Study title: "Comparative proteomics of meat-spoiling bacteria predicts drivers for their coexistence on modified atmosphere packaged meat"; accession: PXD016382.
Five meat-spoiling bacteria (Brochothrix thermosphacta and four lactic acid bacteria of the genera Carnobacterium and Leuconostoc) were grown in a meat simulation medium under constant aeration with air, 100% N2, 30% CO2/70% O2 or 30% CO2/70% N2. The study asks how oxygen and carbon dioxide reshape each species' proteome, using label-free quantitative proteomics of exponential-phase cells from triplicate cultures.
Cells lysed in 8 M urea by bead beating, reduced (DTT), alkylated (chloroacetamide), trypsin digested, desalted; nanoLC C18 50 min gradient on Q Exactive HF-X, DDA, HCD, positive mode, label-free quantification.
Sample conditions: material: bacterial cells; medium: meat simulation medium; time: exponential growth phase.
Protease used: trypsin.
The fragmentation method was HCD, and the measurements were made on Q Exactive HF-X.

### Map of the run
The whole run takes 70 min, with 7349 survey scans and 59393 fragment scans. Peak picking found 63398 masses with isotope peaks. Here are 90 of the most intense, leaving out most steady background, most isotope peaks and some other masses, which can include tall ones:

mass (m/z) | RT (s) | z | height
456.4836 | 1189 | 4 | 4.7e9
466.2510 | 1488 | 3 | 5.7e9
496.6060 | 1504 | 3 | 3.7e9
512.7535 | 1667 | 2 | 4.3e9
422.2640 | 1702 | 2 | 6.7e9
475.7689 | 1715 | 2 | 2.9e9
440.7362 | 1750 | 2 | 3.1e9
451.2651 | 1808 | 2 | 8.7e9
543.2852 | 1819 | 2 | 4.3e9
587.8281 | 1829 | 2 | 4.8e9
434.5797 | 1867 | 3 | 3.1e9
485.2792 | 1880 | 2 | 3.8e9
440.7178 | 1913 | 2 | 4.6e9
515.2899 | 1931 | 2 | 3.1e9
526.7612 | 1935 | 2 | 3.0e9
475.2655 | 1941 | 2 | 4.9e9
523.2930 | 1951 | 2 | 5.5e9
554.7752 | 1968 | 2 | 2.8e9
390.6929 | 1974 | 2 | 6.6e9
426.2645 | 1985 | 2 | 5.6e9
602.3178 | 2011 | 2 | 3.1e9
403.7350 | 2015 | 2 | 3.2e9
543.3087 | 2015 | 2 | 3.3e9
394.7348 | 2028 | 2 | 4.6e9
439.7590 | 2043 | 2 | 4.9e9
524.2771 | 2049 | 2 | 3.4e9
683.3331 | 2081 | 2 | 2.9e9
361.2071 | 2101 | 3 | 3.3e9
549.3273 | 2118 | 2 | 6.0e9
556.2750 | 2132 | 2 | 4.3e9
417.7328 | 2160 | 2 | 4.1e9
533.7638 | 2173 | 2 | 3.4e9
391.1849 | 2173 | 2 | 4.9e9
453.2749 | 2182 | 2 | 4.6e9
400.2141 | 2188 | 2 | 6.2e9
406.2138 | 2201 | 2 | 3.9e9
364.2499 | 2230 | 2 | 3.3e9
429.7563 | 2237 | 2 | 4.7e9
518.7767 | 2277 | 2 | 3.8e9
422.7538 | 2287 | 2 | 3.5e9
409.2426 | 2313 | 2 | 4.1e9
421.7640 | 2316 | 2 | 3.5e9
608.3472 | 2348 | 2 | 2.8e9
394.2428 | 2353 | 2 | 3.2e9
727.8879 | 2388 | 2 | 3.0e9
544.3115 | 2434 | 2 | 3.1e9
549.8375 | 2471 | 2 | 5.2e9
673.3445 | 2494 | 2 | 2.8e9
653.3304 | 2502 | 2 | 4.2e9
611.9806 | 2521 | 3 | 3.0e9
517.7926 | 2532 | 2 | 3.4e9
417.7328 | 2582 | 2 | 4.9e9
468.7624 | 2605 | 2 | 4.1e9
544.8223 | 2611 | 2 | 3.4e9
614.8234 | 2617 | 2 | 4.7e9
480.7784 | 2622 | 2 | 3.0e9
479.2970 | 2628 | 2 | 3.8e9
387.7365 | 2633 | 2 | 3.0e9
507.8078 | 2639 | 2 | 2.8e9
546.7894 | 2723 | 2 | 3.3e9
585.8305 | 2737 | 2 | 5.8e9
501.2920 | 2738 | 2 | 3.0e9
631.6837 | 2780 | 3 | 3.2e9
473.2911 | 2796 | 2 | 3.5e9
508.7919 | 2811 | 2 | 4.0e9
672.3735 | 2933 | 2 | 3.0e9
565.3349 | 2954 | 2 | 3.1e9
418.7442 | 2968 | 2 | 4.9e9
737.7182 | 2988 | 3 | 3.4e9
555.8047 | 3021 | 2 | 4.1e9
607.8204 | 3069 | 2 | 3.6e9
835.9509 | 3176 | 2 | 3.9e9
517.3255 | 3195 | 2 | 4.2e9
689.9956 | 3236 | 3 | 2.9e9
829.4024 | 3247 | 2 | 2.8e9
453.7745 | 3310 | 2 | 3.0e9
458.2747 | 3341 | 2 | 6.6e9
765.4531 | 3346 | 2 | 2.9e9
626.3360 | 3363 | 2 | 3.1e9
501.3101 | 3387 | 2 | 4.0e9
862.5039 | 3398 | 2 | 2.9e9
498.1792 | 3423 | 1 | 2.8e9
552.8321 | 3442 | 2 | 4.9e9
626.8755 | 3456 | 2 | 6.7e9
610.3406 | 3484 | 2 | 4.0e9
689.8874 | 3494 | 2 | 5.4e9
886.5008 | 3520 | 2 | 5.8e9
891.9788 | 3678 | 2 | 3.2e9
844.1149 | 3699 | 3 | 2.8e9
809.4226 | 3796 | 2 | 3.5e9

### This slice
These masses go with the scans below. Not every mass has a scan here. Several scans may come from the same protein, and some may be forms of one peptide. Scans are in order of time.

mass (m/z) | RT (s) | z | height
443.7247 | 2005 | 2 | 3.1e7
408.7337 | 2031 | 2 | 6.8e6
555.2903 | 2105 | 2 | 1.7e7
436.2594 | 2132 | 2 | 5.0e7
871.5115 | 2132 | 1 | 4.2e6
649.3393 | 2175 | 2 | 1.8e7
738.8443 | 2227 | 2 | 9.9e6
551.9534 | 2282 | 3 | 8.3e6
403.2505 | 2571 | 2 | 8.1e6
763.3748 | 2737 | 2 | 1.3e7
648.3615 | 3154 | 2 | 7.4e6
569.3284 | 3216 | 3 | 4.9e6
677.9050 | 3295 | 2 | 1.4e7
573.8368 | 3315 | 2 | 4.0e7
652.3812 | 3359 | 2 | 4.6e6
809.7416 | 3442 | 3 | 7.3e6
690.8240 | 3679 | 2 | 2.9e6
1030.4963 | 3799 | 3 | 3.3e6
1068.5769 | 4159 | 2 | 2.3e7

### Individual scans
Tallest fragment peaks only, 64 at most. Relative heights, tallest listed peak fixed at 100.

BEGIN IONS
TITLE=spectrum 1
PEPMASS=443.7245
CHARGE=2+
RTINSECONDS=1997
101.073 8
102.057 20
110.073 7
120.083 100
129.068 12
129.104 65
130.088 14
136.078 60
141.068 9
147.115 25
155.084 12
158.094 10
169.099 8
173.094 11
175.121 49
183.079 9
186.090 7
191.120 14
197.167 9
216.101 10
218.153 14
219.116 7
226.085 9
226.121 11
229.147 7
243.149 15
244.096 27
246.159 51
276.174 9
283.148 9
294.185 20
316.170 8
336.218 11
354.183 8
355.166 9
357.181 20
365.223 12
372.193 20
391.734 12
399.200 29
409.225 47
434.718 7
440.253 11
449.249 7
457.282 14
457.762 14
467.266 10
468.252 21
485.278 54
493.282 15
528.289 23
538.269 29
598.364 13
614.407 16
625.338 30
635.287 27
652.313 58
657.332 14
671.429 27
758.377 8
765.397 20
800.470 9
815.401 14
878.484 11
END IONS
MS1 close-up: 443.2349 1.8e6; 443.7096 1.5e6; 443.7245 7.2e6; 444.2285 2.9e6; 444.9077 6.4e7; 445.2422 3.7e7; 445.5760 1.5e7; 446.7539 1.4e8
Annotation:
147.12  y1
294.19  y2
365.22  y3
528.29  y4
657.33  y5
758.38  y6
815.40  y7
129.07  b2
129.10  y1-H2O
130.09  y1-NH3
276.17  y2-H2O
399.20  y7-H2O++
101.07  a2
434.72  prec-H2O++
102.06  immonium E
120.08  immonium F
136.08  immonium Y
Best candidate: AGTEYAFK [0.99]

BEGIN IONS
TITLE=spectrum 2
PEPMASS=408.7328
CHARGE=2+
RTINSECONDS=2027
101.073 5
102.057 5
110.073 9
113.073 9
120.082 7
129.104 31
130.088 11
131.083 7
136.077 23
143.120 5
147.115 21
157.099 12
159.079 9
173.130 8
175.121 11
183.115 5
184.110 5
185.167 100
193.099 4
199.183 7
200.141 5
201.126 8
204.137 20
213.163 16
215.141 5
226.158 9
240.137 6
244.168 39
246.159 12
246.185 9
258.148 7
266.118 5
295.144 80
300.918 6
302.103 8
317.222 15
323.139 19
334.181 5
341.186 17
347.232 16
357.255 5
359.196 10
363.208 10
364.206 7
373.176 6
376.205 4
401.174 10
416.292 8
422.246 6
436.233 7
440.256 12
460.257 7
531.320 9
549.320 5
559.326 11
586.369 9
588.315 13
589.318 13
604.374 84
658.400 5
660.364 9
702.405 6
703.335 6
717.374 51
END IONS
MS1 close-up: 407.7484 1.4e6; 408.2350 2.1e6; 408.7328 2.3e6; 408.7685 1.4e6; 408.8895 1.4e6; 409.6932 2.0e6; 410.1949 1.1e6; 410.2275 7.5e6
Annotation:
147.12  y1
204.14  y2
317.22  y3
416.29  y4
531.32  y5
660.36  y6
359.20  y7++
157.10  b2
401.17  b4
130.09  y1-NH3
129.10  a2
258.15  a3
373.18  a4
302.10  int GED
102.06  immonium E
Best candidate: VGEDVLGK [0.99]

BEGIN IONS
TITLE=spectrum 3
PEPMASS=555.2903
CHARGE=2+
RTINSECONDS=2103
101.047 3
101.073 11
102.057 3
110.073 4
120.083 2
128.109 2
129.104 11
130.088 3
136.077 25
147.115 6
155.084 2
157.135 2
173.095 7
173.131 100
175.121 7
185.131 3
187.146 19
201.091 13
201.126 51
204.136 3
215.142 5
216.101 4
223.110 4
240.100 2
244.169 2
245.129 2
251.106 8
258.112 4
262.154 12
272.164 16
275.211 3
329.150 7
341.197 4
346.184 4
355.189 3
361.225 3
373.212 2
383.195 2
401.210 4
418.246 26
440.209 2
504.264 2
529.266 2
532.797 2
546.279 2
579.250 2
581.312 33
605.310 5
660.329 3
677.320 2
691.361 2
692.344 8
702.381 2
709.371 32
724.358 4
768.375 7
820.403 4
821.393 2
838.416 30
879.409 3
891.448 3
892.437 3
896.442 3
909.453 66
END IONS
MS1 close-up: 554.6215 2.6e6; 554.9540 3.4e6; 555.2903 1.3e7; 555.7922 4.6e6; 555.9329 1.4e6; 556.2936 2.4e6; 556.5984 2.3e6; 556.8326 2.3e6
Annotation:
175.12  y1
262.15  y2
361.23  y3
418.25  y4
581.31  y5
709.37  y6
355.19  y6++
838.42  y7
909.45  y8
201.13  b2
272.16  b3
401.21  b4
529.27  b5
245.13  y2-NH3
691.36  y6-H2O
692.34  y6-NH3
346.18  y6-H2O++
820.40  y7-H2O
821.39  y7-NH3
891.45  y8-H2O
383.20  b4-H2O
173.13  a2
244.17  a3
373.21  a4
546.28  prec-H2O++
157.14  int LA-CO
173.10  int AE-CO
185.13  int LA
201.09  int AE
240.10  int EQ-H2O
258.11  int EQ
329.15  int AEQ
101.07  immonium Q
102.06  immonium E
136.08  immonium Y
Best candidate: SLAEQYGVSR [0.99]

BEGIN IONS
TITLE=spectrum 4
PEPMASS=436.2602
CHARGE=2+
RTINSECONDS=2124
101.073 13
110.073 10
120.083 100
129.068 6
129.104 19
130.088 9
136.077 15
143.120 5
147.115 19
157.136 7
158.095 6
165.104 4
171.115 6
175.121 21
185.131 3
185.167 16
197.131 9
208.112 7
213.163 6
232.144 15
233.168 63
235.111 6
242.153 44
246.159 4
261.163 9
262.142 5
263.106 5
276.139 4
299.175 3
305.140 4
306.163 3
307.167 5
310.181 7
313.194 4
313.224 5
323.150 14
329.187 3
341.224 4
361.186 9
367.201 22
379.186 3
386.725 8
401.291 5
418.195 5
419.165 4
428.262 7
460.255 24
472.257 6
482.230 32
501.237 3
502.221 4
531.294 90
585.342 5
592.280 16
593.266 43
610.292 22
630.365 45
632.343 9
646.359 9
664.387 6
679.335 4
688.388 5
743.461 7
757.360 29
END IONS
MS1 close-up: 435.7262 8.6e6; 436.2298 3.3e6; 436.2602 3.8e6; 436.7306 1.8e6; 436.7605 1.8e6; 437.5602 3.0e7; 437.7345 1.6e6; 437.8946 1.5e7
Annotation:
175.12  y1
232.14  y2
361.19  y3
460.26  y4
531.29  y5
630.37  y6
129.07  b2
242.15  b3
341.22  b4
158.10  y1-NH3
101.07  a2
Best candidate: GALVAVEGR [0.99]

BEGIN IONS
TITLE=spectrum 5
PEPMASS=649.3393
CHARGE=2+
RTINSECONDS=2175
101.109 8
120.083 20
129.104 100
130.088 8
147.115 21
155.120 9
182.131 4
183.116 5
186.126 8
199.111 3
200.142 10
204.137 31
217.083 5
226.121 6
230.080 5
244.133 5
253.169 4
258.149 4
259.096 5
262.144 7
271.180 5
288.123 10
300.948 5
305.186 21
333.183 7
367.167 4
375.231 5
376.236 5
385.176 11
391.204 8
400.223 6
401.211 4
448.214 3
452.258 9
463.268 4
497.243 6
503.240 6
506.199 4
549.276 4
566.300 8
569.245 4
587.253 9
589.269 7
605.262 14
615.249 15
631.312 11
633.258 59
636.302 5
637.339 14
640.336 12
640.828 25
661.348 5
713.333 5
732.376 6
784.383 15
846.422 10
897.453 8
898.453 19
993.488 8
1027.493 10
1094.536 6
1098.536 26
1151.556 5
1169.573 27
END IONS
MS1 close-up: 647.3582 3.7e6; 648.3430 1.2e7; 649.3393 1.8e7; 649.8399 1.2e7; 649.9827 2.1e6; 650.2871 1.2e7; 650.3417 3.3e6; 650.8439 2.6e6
Annotation:
147.12  y1
204.14  y2
305.19  y3
452.26  y4
566.30  y5
637.34  y6
898.45  y8
1027.49  y9
1098.54  y10
1169.57  y11
200.14  b2
271.18  b3
400.22  b4
732.38  b7
846.42  b8
993.49  b9
1094.54  b10
1151.56  b11
129.10  y1-H2O
130.09  y1-NH3
186.13  y2-H2O
549.28  y5-NH3
182.13  b2-H2O
183.12  b2-NH3
253.17  b3-H2O
101.11  a1
640.34  prec-H2O++
640.83  prec-NH3++
120.08  immonium F
Best candidate: KAAENFANFTGK [0.99]

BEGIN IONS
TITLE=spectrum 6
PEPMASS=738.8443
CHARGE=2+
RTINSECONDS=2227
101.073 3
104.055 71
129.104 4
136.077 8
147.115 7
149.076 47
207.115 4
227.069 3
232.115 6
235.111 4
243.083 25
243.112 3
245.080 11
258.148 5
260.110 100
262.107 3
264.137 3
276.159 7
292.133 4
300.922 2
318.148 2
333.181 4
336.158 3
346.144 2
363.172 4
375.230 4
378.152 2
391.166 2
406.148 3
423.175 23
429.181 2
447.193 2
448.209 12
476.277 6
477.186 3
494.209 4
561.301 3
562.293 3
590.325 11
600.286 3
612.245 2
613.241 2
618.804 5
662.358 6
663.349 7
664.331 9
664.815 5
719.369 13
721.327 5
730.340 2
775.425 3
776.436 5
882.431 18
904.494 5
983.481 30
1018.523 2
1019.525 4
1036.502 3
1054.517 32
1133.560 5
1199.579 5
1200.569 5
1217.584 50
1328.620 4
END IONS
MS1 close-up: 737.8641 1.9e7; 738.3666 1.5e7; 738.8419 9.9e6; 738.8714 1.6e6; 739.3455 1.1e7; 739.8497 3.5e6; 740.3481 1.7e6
Annotation:
147.12  y1
276.16  y2
375.23  y3
476.28  y4
590.33  y5
719.37  y6
882.43  y7
983.48  y8
1054.52  y9
1217.58  y10
260.11  b2
423.18  b3
494.21  b4
129.10  y1-H2O
258.15  y2-H2O
1036.50  y9-H2O
1199.58  y10-H2O
600.29  y10-H2O++
1328.62  y11-NH3
664.82  y11-NH3++
243.08  b2-NH3
406.15  b3-NH3
477.19  b4-NH3
232.12  a2
730.34  prec-NH3++
207.12  int YA-CO
235.11  int YA
264.14  int QY-CO
292.13  int QY
318.15  int YAT-H2O
336.16  int YAT
363.17  int QYA
101.07  immonium Q
104.06  immonium M
136.08  immonium Y
Best candidate: MQYATYENTVEK [0.99]

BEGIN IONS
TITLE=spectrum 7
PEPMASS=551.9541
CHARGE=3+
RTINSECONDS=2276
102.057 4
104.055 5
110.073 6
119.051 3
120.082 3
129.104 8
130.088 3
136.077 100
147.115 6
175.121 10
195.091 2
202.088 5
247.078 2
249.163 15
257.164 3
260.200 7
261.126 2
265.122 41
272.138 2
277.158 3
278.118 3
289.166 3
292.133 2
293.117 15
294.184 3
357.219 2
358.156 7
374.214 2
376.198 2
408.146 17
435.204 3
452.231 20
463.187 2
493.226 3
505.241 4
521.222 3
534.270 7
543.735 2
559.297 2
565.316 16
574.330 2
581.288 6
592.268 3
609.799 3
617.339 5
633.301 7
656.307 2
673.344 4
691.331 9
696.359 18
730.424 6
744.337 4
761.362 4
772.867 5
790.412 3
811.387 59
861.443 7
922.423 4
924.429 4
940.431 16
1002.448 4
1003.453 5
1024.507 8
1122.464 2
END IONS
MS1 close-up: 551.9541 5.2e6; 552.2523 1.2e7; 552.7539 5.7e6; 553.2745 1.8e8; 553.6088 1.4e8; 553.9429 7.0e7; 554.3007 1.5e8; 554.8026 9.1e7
Annotation:
175.12  y1
376.20  y3
505.24  y4
633.30  y5
761.36  y6
924.43  y7
357.22  b3
617.34  b5
730.42  b6
744.34  y6-NH3
374.21  int LPY
102.06  immonium E
136.08  immonium Y
Best candidate: KDLPYIYQQENSR [0.95]
Probable co-eluting peptide: YEDMIYNR, charge 2, m/z 552.25; its peaks: y2 289.17, b2 293.12, b3 408.15, y3 452.23, y4 565.32, y5 696.36, y6 811.39, y7 940.43

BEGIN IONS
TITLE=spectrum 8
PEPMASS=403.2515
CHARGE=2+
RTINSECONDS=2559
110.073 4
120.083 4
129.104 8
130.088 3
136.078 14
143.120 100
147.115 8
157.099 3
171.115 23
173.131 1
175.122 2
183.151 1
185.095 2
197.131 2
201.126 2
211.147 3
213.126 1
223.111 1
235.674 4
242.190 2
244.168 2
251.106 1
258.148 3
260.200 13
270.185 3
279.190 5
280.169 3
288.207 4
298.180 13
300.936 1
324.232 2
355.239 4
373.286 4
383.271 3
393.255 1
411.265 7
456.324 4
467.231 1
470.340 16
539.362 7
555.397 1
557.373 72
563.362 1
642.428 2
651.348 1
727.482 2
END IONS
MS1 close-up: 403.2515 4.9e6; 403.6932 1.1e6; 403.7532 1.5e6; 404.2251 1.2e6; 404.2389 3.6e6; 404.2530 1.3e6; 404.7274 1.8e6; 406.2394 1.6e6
Annotation:
147.12  y1
260.20  y2
456.32  y4
555.40  y5
642.43  y6
251.11  b2
129.10  y1-H2O
130.09  y1-NH3
242.19  y2-H2O
223.11  a2
136.08  immonium Y
Best candidate: YSVPVLK [0.90]

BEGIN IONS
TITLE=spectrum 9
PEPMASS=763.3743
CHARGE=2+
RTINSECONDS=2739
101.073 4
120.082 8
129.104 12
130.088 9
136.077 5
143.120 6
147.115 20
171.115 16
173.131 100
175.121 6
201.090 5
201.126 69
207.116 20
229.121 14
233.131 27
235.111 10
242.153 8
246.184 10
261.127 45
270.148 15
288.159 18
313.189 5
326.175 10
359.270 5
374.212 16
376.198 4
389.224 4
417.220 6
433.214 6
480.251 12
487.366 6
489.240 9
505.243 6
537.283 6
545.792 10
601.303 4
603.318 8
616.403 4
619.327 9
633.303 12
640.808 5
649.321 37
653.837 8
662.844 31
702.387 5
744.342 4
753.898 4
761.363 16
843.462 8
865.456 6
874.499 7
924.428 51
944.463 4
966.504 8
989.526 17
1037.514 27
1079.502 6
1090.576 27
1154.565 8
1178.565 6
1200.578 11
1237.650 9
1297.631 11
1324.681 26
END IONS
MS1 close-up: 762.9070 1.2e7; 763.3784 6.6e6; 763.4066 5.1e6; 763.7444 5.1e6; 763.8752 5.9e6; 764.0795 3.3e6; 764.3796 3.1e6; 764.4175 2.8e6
Against scan 7, this peptide measures about 128.11 Da lighter. The peaks in common include that scan's y1, y3, y4, y5, y6 and y7. Moved by the same mass: scan 7's b5 to 489.24 (b4 here).
Annotation:
175.12  y1
376.20  y3
505.24  y4
633.30  y5
761.36  y6
924.43  y7
1037.51  y8
1200.58  y9
1297.63  y10
649.32  y10++
229.12  b2
326.18  b3
489.24  b4
744.34  y6-NH3
640.81  y10-NH3++
201.13  a2
374.21  int LPY
101.07  immonium Q
136.08  immonium Y
Best candidate: DLPYIYQQENSR [0.99]
Probable co-eluting peptide: SISFTDEEEKLVK, charge 2, m/z 762.90; its peaks: y1 147.12, y2 246.18, b3 288.16, y3 359.27, y4 487.37, y7 874.50, y8 989.53, y9 1090.58, y10 1237.65, y11 1324.68

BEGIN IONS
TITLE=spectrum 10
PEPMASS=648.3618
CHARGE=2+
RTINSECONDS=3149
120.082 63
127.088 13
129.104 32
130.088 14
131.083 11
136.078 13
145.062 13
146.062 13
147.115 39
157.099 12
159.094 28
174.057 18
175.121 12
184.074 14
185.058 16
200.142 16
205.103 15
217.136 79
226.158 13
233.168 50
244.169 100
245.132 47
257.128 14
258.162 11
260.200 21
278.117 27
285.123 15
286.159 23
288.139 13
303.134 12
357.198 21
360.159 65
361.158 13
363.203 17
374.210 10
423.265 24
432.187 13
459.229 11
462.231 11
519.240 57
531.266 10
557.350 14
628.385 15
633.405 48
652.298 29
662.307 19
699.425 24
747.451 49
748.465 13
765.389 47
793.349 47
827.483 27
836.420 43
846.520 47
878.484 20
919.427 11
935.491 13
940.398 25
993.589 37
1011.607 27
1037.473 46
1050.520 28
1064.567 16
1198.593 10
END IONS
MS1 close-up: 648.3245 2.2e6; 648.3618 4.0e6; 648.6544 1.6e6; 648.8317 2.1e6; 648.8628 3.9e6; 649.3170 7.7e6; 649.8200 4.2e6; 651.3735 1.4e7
Annotation:
147.12  y1
260.20  y2
423.27  y3
633.41  y5
747.45  y6
846.52  y7
993.59  y8
145.06  b2
303.13  b4
129.10  y1-H2O
130.09  y1-NH3
184.07  b3-H2O
285.12  b4-H2O
531.27  b6-H2O
374.21  int PLY
120.08  immonium F
136.08  immonium Y
Best candidate: GSGTFVNPLYLK [0.99]

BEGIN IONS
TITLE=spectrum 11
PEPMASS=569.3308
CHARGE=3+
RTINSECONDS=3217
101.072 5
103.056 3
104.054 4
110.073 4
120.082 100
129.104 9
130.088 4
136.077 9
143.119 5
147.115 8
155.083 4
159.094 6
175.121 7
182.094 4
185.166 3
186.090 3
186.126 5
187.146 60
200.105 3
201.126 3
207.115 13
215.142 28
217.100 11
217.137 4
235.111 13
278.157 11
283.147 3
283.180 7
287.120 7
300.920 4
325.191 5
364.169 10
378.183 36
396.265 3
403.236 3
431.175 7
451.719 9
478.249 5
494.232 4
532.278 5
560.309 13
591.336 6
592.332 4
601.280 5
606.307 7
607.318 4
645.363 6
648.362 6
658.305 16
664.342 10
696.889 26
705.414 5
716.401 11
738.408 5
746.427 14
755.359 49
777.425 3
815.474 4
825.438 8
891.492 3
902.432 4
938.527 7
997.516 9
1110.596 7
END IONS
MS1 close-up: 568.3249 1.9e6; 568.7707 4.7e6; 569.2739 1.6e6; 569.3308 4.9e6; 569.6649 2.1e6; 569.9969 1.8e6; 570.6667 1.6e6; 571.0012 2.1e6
Annotation:
175.12  y1
403.24  y3
532.28  y4
645.36  y5
716.40  y6
815.47  y7
592.33  b5
705.41  b6
891.49  b7
101.07  immonium Q
110.07  immonium H
159.09  immonium W
Best candidate: VVQHQIWVALELDR [0.90]
Probable co-eluting peptide: QALSFLMATR, charge 2, m/z 569.31; its peaks: b2 200.11, y4 478.25, y5 591.34, y6 738.41, y7 825.44, y8 938.53

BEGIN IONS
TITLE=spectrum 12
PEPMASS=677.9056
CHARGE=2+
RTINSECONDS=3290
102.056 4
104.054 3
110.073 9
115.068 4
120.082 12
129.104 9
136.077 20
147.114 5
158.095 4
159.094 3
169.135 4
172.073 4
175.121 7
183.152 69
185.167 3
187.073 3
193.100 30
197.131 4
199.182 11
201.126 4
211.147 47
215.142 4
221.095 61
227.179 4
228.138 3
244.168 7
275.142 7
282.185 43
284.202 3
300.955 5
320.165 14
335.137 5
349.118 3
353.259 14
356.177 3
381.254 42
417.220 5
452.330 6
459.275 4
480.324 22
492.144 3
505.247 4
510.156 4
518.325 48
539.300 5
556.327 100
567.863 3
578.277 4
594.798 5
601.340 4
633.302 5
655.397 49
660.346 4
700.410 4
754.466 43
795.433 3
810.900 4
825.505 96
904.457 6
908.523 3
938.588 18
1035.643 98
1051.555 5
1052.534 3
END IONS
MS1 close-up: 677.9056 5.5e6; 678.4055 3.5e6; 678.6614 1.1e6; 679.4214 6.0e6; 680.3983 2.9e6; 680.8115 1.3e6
Annotation:
175.12  y1
459.28  y4
556.33  y5
655.40  y6
754.47  y7
825.51  y8
938.59  y9
1035.64  y10
518.33  y10++
567.86  y11++
221.10  b2
320.17  b3
417.22  b4
601.34  b6
700.41  b7
158.10  y1-NH3
539.30  y5-NH3
193.10  a2
169.14  int VP-CO
183.15  int PI-CO
197.13  int VP
211.15  int PI
228.14  int LN
282.19  int PIA
284.20  int IAV
381.25  int VPIA
480.32  int PIAVV
136.08  immonium Y
Best candidate: GYVPIAVVPGLNR [0.99]

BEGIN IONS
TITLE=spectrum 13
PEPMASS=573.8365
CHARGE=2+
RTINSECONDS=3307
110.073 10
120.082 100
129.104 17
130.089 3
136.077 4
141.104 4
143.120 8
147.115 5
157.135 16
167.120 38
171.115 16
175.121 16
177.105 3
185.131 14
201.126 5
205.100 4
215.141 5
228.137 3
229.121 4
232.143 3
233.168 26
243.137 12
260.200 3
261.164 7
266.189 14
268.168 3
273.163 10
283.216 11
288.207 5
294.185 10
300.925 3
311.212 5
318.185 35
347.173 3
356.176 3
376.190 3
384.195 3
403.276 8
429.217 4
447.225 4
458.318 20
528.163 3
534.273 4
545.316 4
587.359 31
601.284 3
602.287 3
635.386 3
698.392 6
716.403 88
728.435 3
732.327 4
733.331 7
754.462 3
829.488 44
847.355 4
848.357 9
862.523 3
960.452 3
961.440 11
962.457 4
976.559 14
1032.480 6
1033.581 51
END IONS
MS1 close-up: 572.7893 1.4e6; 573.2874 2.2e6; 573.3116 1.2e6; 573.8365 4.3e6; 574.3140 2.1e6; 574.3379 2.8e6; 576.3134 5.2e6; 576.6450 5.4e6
Annotation:
175.12  y1
288.21  y2
458.32  y4
587.36  y5
294.19  y5++
716.40  y6
829.49  y7
976.56  y8
1033.58  y9
171.12  b2
318.19  b3
698.39  y6-H2O
143.12  a2
177.11  int GF-CO
205.10  int GF
215.14  int IE-CO
233.17  int FI-CO
243.14  int IE
261.16  int FI
120.08  immonium F
Best candidate: IGFIEEGILR [0.99]

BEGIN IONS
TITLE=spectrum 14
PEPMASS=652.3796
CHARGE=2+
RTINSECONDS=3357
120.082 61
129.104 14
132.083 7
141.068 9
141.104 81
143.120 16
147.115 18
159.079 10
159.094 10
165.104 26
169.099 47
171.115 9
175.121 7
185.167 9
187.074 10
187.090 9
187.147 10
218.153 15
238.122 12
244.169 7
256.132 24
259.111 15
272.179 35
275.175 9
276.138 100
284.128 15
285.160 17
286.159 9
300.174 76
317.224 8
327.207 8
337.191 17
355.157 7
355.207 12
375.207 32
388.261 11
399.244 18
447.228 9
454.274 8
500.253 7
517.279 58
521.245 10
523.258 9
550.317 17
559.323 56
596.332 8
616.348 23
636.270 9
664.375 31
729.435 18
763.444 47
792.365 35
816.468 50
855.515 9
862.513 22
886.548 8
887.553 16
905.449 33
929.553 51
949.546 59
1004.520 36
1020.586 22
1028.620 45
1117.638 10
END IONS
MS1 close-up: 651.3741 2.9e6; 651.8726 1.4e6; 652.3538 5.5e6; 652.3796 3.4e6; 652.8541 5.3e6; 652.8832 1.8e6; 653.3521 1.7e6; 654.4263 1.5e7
Annotation:
175.12  y1
517.28  y5
616.35  y6
729.44  y7
816.47  y8
929.55  y9
1028.62  y10
276.14  b2
375.21  b3
500.25  y5-NH3
259.11  b2-NH3
238.12  int PGT-H2O
256.13  int PGT
120.08  immonium F
Best candidate: FQVLSLVPGTSR [0.99]

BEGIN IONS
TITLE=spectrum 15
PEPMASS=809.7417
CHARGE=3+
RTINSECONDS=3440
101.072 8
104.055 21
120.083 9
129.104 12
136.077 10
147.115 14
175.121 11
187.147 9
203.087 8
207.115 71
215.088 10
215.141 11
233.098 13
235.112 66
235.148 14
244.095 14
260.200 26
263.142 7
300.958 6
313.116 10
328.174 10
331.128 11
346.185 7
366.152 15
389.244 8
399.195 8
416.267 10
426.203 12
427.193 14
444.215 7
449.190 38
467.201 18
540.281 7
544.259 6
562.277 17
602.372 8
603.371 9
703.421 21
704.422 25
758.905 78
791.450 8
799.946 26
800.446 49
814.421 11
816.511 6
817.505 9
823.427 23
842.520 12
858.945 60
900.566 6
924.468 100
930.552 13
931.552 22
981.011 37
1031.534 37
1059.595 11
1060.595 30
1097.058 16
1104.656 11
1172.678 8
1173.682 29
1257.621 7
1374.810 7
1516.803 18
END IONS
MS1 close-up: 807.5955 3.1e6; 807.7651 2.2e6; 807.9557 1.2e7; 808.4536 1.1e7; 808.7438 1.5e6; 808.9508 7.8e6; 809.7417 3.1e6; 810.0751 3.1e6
Annotation:
147.12  y1
260.20  y2
389.24  y3
900.57  y7
1516.80  y13
758.91  y13++
823.43  y14++
858.95  y15++
924.47  y16++
981.01  y17++
1031.53  y18++
1097.06  y19++
235.11  b2
366.15  b3
467.20  b4
129.10  y1-H2O
814.42  y14-H2O++
449.19  b4-H2O
562.28  b5-H2O
207.12  a2
187.15  int TI-CO
203.09  int MA
215.09  int MT-H2O
215.14  int TI
233.10  int MT
328.17  int MTI-H2O
346.19  int MTI
104.06  immonium M
120.08  immonium F
Best candidate: SFMTIMAEPSTSEDRELLELK [0.99]

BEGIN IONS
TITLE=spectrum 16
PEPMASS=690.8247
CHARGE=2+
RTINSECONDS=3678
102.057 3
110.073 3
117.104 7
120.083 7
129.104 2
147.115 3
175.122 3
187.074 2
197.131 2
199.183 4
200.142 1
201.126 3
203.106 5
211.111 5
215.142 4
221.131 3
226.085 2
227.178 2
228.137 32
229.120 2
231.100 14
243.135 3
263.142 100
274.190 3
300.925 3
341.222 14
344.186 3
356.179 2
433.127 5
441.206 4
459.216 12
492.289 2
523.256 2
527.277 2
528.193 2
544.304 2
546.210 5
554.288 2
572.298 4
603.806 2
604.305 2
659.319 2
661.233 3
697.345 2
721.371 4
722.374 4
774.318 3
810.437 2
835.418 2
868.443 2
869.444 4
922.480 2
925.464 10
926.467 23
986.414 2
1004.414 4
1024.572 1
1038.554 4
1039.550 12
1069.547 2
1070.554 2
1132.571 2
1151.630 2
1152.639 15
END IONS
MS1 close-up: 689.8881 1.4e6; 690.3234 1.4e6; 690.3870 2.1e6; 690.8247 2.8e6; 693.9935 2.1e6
Annotation:
263.14  y2
231.10  b2
344.19  b3
459.22  b4
572.30  b5
1004.41  b9
441.21  b4-H2O
554.29  b5-H2O
986.41  b9-H2O
203.11  a2
544.30  a5
201.13  int IS
215.14  int EI-CO
229.12  int ID
243.14  int EI
433.13  int SDDD
102.06  immonium E
120.08  immonium F
Best candidate: TEIDISDDDLPF at M+1 [0.99]

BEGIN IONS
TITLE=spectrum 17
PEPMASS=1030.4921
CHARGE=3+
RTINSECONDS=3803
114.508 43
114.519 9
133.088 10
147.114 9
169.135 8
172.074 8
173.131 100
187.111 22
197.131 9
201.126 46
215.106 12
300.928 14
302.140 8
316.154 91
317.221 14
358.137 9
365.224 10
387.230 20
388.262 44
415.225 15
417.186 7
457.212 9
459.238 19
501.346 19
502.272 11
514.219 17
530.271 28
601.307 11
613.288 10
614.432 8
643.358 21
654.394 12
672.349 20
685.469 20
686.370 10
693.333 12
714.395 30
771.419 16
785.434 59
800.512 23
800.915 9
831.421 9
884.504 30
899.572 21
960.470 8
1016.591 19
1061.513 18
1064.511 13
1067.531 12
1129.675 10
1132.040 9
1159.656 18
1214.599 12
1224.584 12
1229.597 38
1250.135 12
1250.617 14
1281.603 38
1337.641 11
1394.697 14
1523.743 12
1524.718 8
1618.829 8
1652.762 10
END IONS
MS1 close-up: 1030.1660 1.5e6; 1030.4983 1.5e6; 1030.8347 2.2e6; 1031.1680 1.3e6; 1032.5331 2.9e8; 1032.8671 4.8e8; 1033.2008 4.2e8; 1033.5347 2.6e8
Annotation:
147.11  y1
365.22  y3
831.42  y7
960.47  y8
1061.51  y9
1224.58  y10
1281.60  y11
1394.70  y12
1523.74  y13
1652.76  y14
1229.60  y21++
1337.64  y23++
201.13  b2
316.15  b3
415.23  b4
613.29  b6-H2O
173.13  a2
387.23  a4
302.14  int DVS
693.33  int PVFDYA
Best candidate: TVDVSEPVFDYALEELGYTENNTHFAK at M+1 [0.90]

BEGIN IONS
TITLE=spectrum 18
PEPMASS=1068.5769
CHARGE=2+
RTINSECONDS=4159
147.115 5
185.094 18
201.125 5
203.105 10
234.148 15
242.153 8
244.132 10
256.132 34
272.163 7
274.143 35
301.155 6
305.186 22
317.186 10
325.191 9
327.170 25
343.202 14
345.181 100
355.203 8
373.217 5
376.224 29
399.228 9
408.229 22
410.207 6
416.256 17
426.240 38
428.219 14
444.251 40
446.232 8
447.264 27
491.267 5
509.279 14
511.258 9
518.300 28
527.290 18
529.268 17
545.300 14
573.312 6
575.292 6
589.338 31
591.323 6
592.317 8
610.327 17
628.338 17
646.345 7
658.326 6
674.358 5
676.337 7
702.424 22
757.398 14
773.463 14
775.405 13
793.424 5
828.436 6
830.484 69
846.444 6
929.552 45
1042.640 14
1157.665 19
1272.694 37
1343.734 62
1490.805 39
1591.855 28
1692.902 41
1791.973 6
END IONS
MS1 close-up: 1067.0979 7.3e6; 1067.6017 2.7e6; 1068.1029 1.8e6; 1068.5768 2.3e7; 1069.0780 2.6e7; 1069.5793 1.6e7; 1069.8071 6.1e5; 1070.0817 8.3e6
Annotation:
147.12  y1
234.15  y2
305.19  y3
376.22  y4
447.26  y5
518.30  y6
589.34  y7
702.42  y8
773.46  y9
830.48  y10
929.55  y11
1042.64  y12
1157.67  y13
1272.69  y14
1343.73  y15
1490.81  y16
1591.86  y17
1692.90  y18
1791.97  y19
203.11  b2
274.14  b3
345.18  b4
444.25  b5
545.30  b6
646.35  b7
793.42  b8
185.09  b2-H2O
256.13  b3-H2O
327.17  b4-H2O
426.24  b5-H2O
527.29  b6-H2O
628.34  b7-H2O
775.41  b8-H2O
846.44  b9-H2O
317.19  a4
416.26  a5
201.13  int VT
242.15  int AAV
244.13  int TAA
272.16  int AVT
301.16  int AAAS
343.20  int TAAV
Best candidate: TTAAVTTFADDIVGALAAAAASK [0.99]

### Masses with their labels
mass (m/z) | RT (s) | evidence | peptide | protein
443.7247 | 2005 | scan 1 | AGTEYAFK | Spermidine N1-acetyltransferase (A0ABP2B6P4)
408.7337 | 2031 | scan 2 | VGEDVLGK | Zinc ABC transporter, periplasmic-binding protein ZnuA (A0ABM9V7D5)
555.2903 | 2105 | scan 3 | SLAEQYGVSR | Transcriptional regulator, GntR family (A0ABP2BCY8)
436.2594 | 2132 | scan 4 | GALVAVEGR | Single-stranded DNA-binding protein (A0ABP2BBP7)
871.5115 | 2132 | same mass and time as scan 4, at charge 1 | GALVAVEGR | Single-stranded DNA-binding protein (A0ABP2BBP7)
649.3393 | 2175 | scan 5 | KAAENFANFTGK | Single-stranded DNA-binding protein (A0ABP2BBP7)
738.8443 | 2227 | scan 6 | MQYATYENTVEK | Low temperature requirement C protein (A0A9Q3XS95)
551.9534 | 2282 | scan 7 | KDLPYIYQQENSR | Spermidine N1-acetyltransferase (A0ABP2B6P4)
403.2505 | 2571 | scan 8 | YSVPVLK | Zinc ABC transporter, periplasmic-binding protein ZnuA (A0ABM9V7D5)
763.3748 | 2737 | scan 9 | DLPYIYQQENSR | Spermidine N1-acetyltransferase (A0ABP2B6P4)
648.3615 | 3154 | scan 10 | GSGTFVNPLYLK | Transcriptional regulator, GntR family (A0ABP2BCY8)
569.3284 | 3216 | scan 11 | VVQHQIWVALELDR | Low temperature requirement C protein (A0A9Q3XS95)
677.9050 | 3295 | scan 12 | GYVPIAVVPGLNR | Transcriptional regulator, GntR family (A0ABP2BCY8)
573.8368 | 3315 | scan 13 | IGFIEEGILR | Spermidine N1-acetyltransferase (A0ABP2B6P4)
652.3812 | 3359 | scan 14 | FQVLSLVPGTSR | uppP
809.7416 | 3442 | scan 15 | SFMTIMAEPSTSEDRELLELK | Transcriptional regulator, GntR family (A0ABP2BCY8)
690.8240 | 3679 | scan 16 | TEIDISDDDLPF at M+1 | Single-stranded DNA-binding protein (A0ABP2BBP7)
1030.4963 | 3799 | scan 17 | TVDVSEPVFDYALEELGYTENNTHFAK at M+1 | Zinc ABC transporter, periplasmic-binding protein ZnuA (A0ABM9V7D5)
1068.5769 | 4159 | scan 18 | TTAAVTTFADDIVGALAAAAASK | Low temperature requirement C protein (A0A9Q3XS95)

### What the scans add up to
- Scans 1, 7, 9 and 13: 4 peptides of Spermidine N1-acetyltransferase (C122C_1330, A0ABP2B6P4). These scans cover residues 9-21, 100-107 and 132-141 of its 165 residues.
- Scans 2, 8 and 17: 3 peptides of Zinc ABC transporter, periplasmic-binding protein ZnuA (C122C_1600, A0ABM9V7D5). These scans cover residues 122-129, 195-221 and 270-276 of its 306 residues.
- Scans 3, 10, 12 and 15: 4 peptides of Transcriptional regulator, GntR family (C122C_1577, A0ABP2BCY8). These scans cover residues 33-42, 63-74, 146-158 and 180-200 of its 243 residues.
- Scans 4, 5 and 16: 3 peptides of Single-stranded DNA-binding protein (C122C_1584, A0ABP2BBP7). These scans cover residues 56-76 and 169-180 of its 180 residues.
- Scans 6, 11 and 18: 3 peptides of Low temperature requirement C protein (C122C_1408, A0A9Q3XS95). These scans cover residues 1-12, 55-68 and 132-154 of its 172 residues.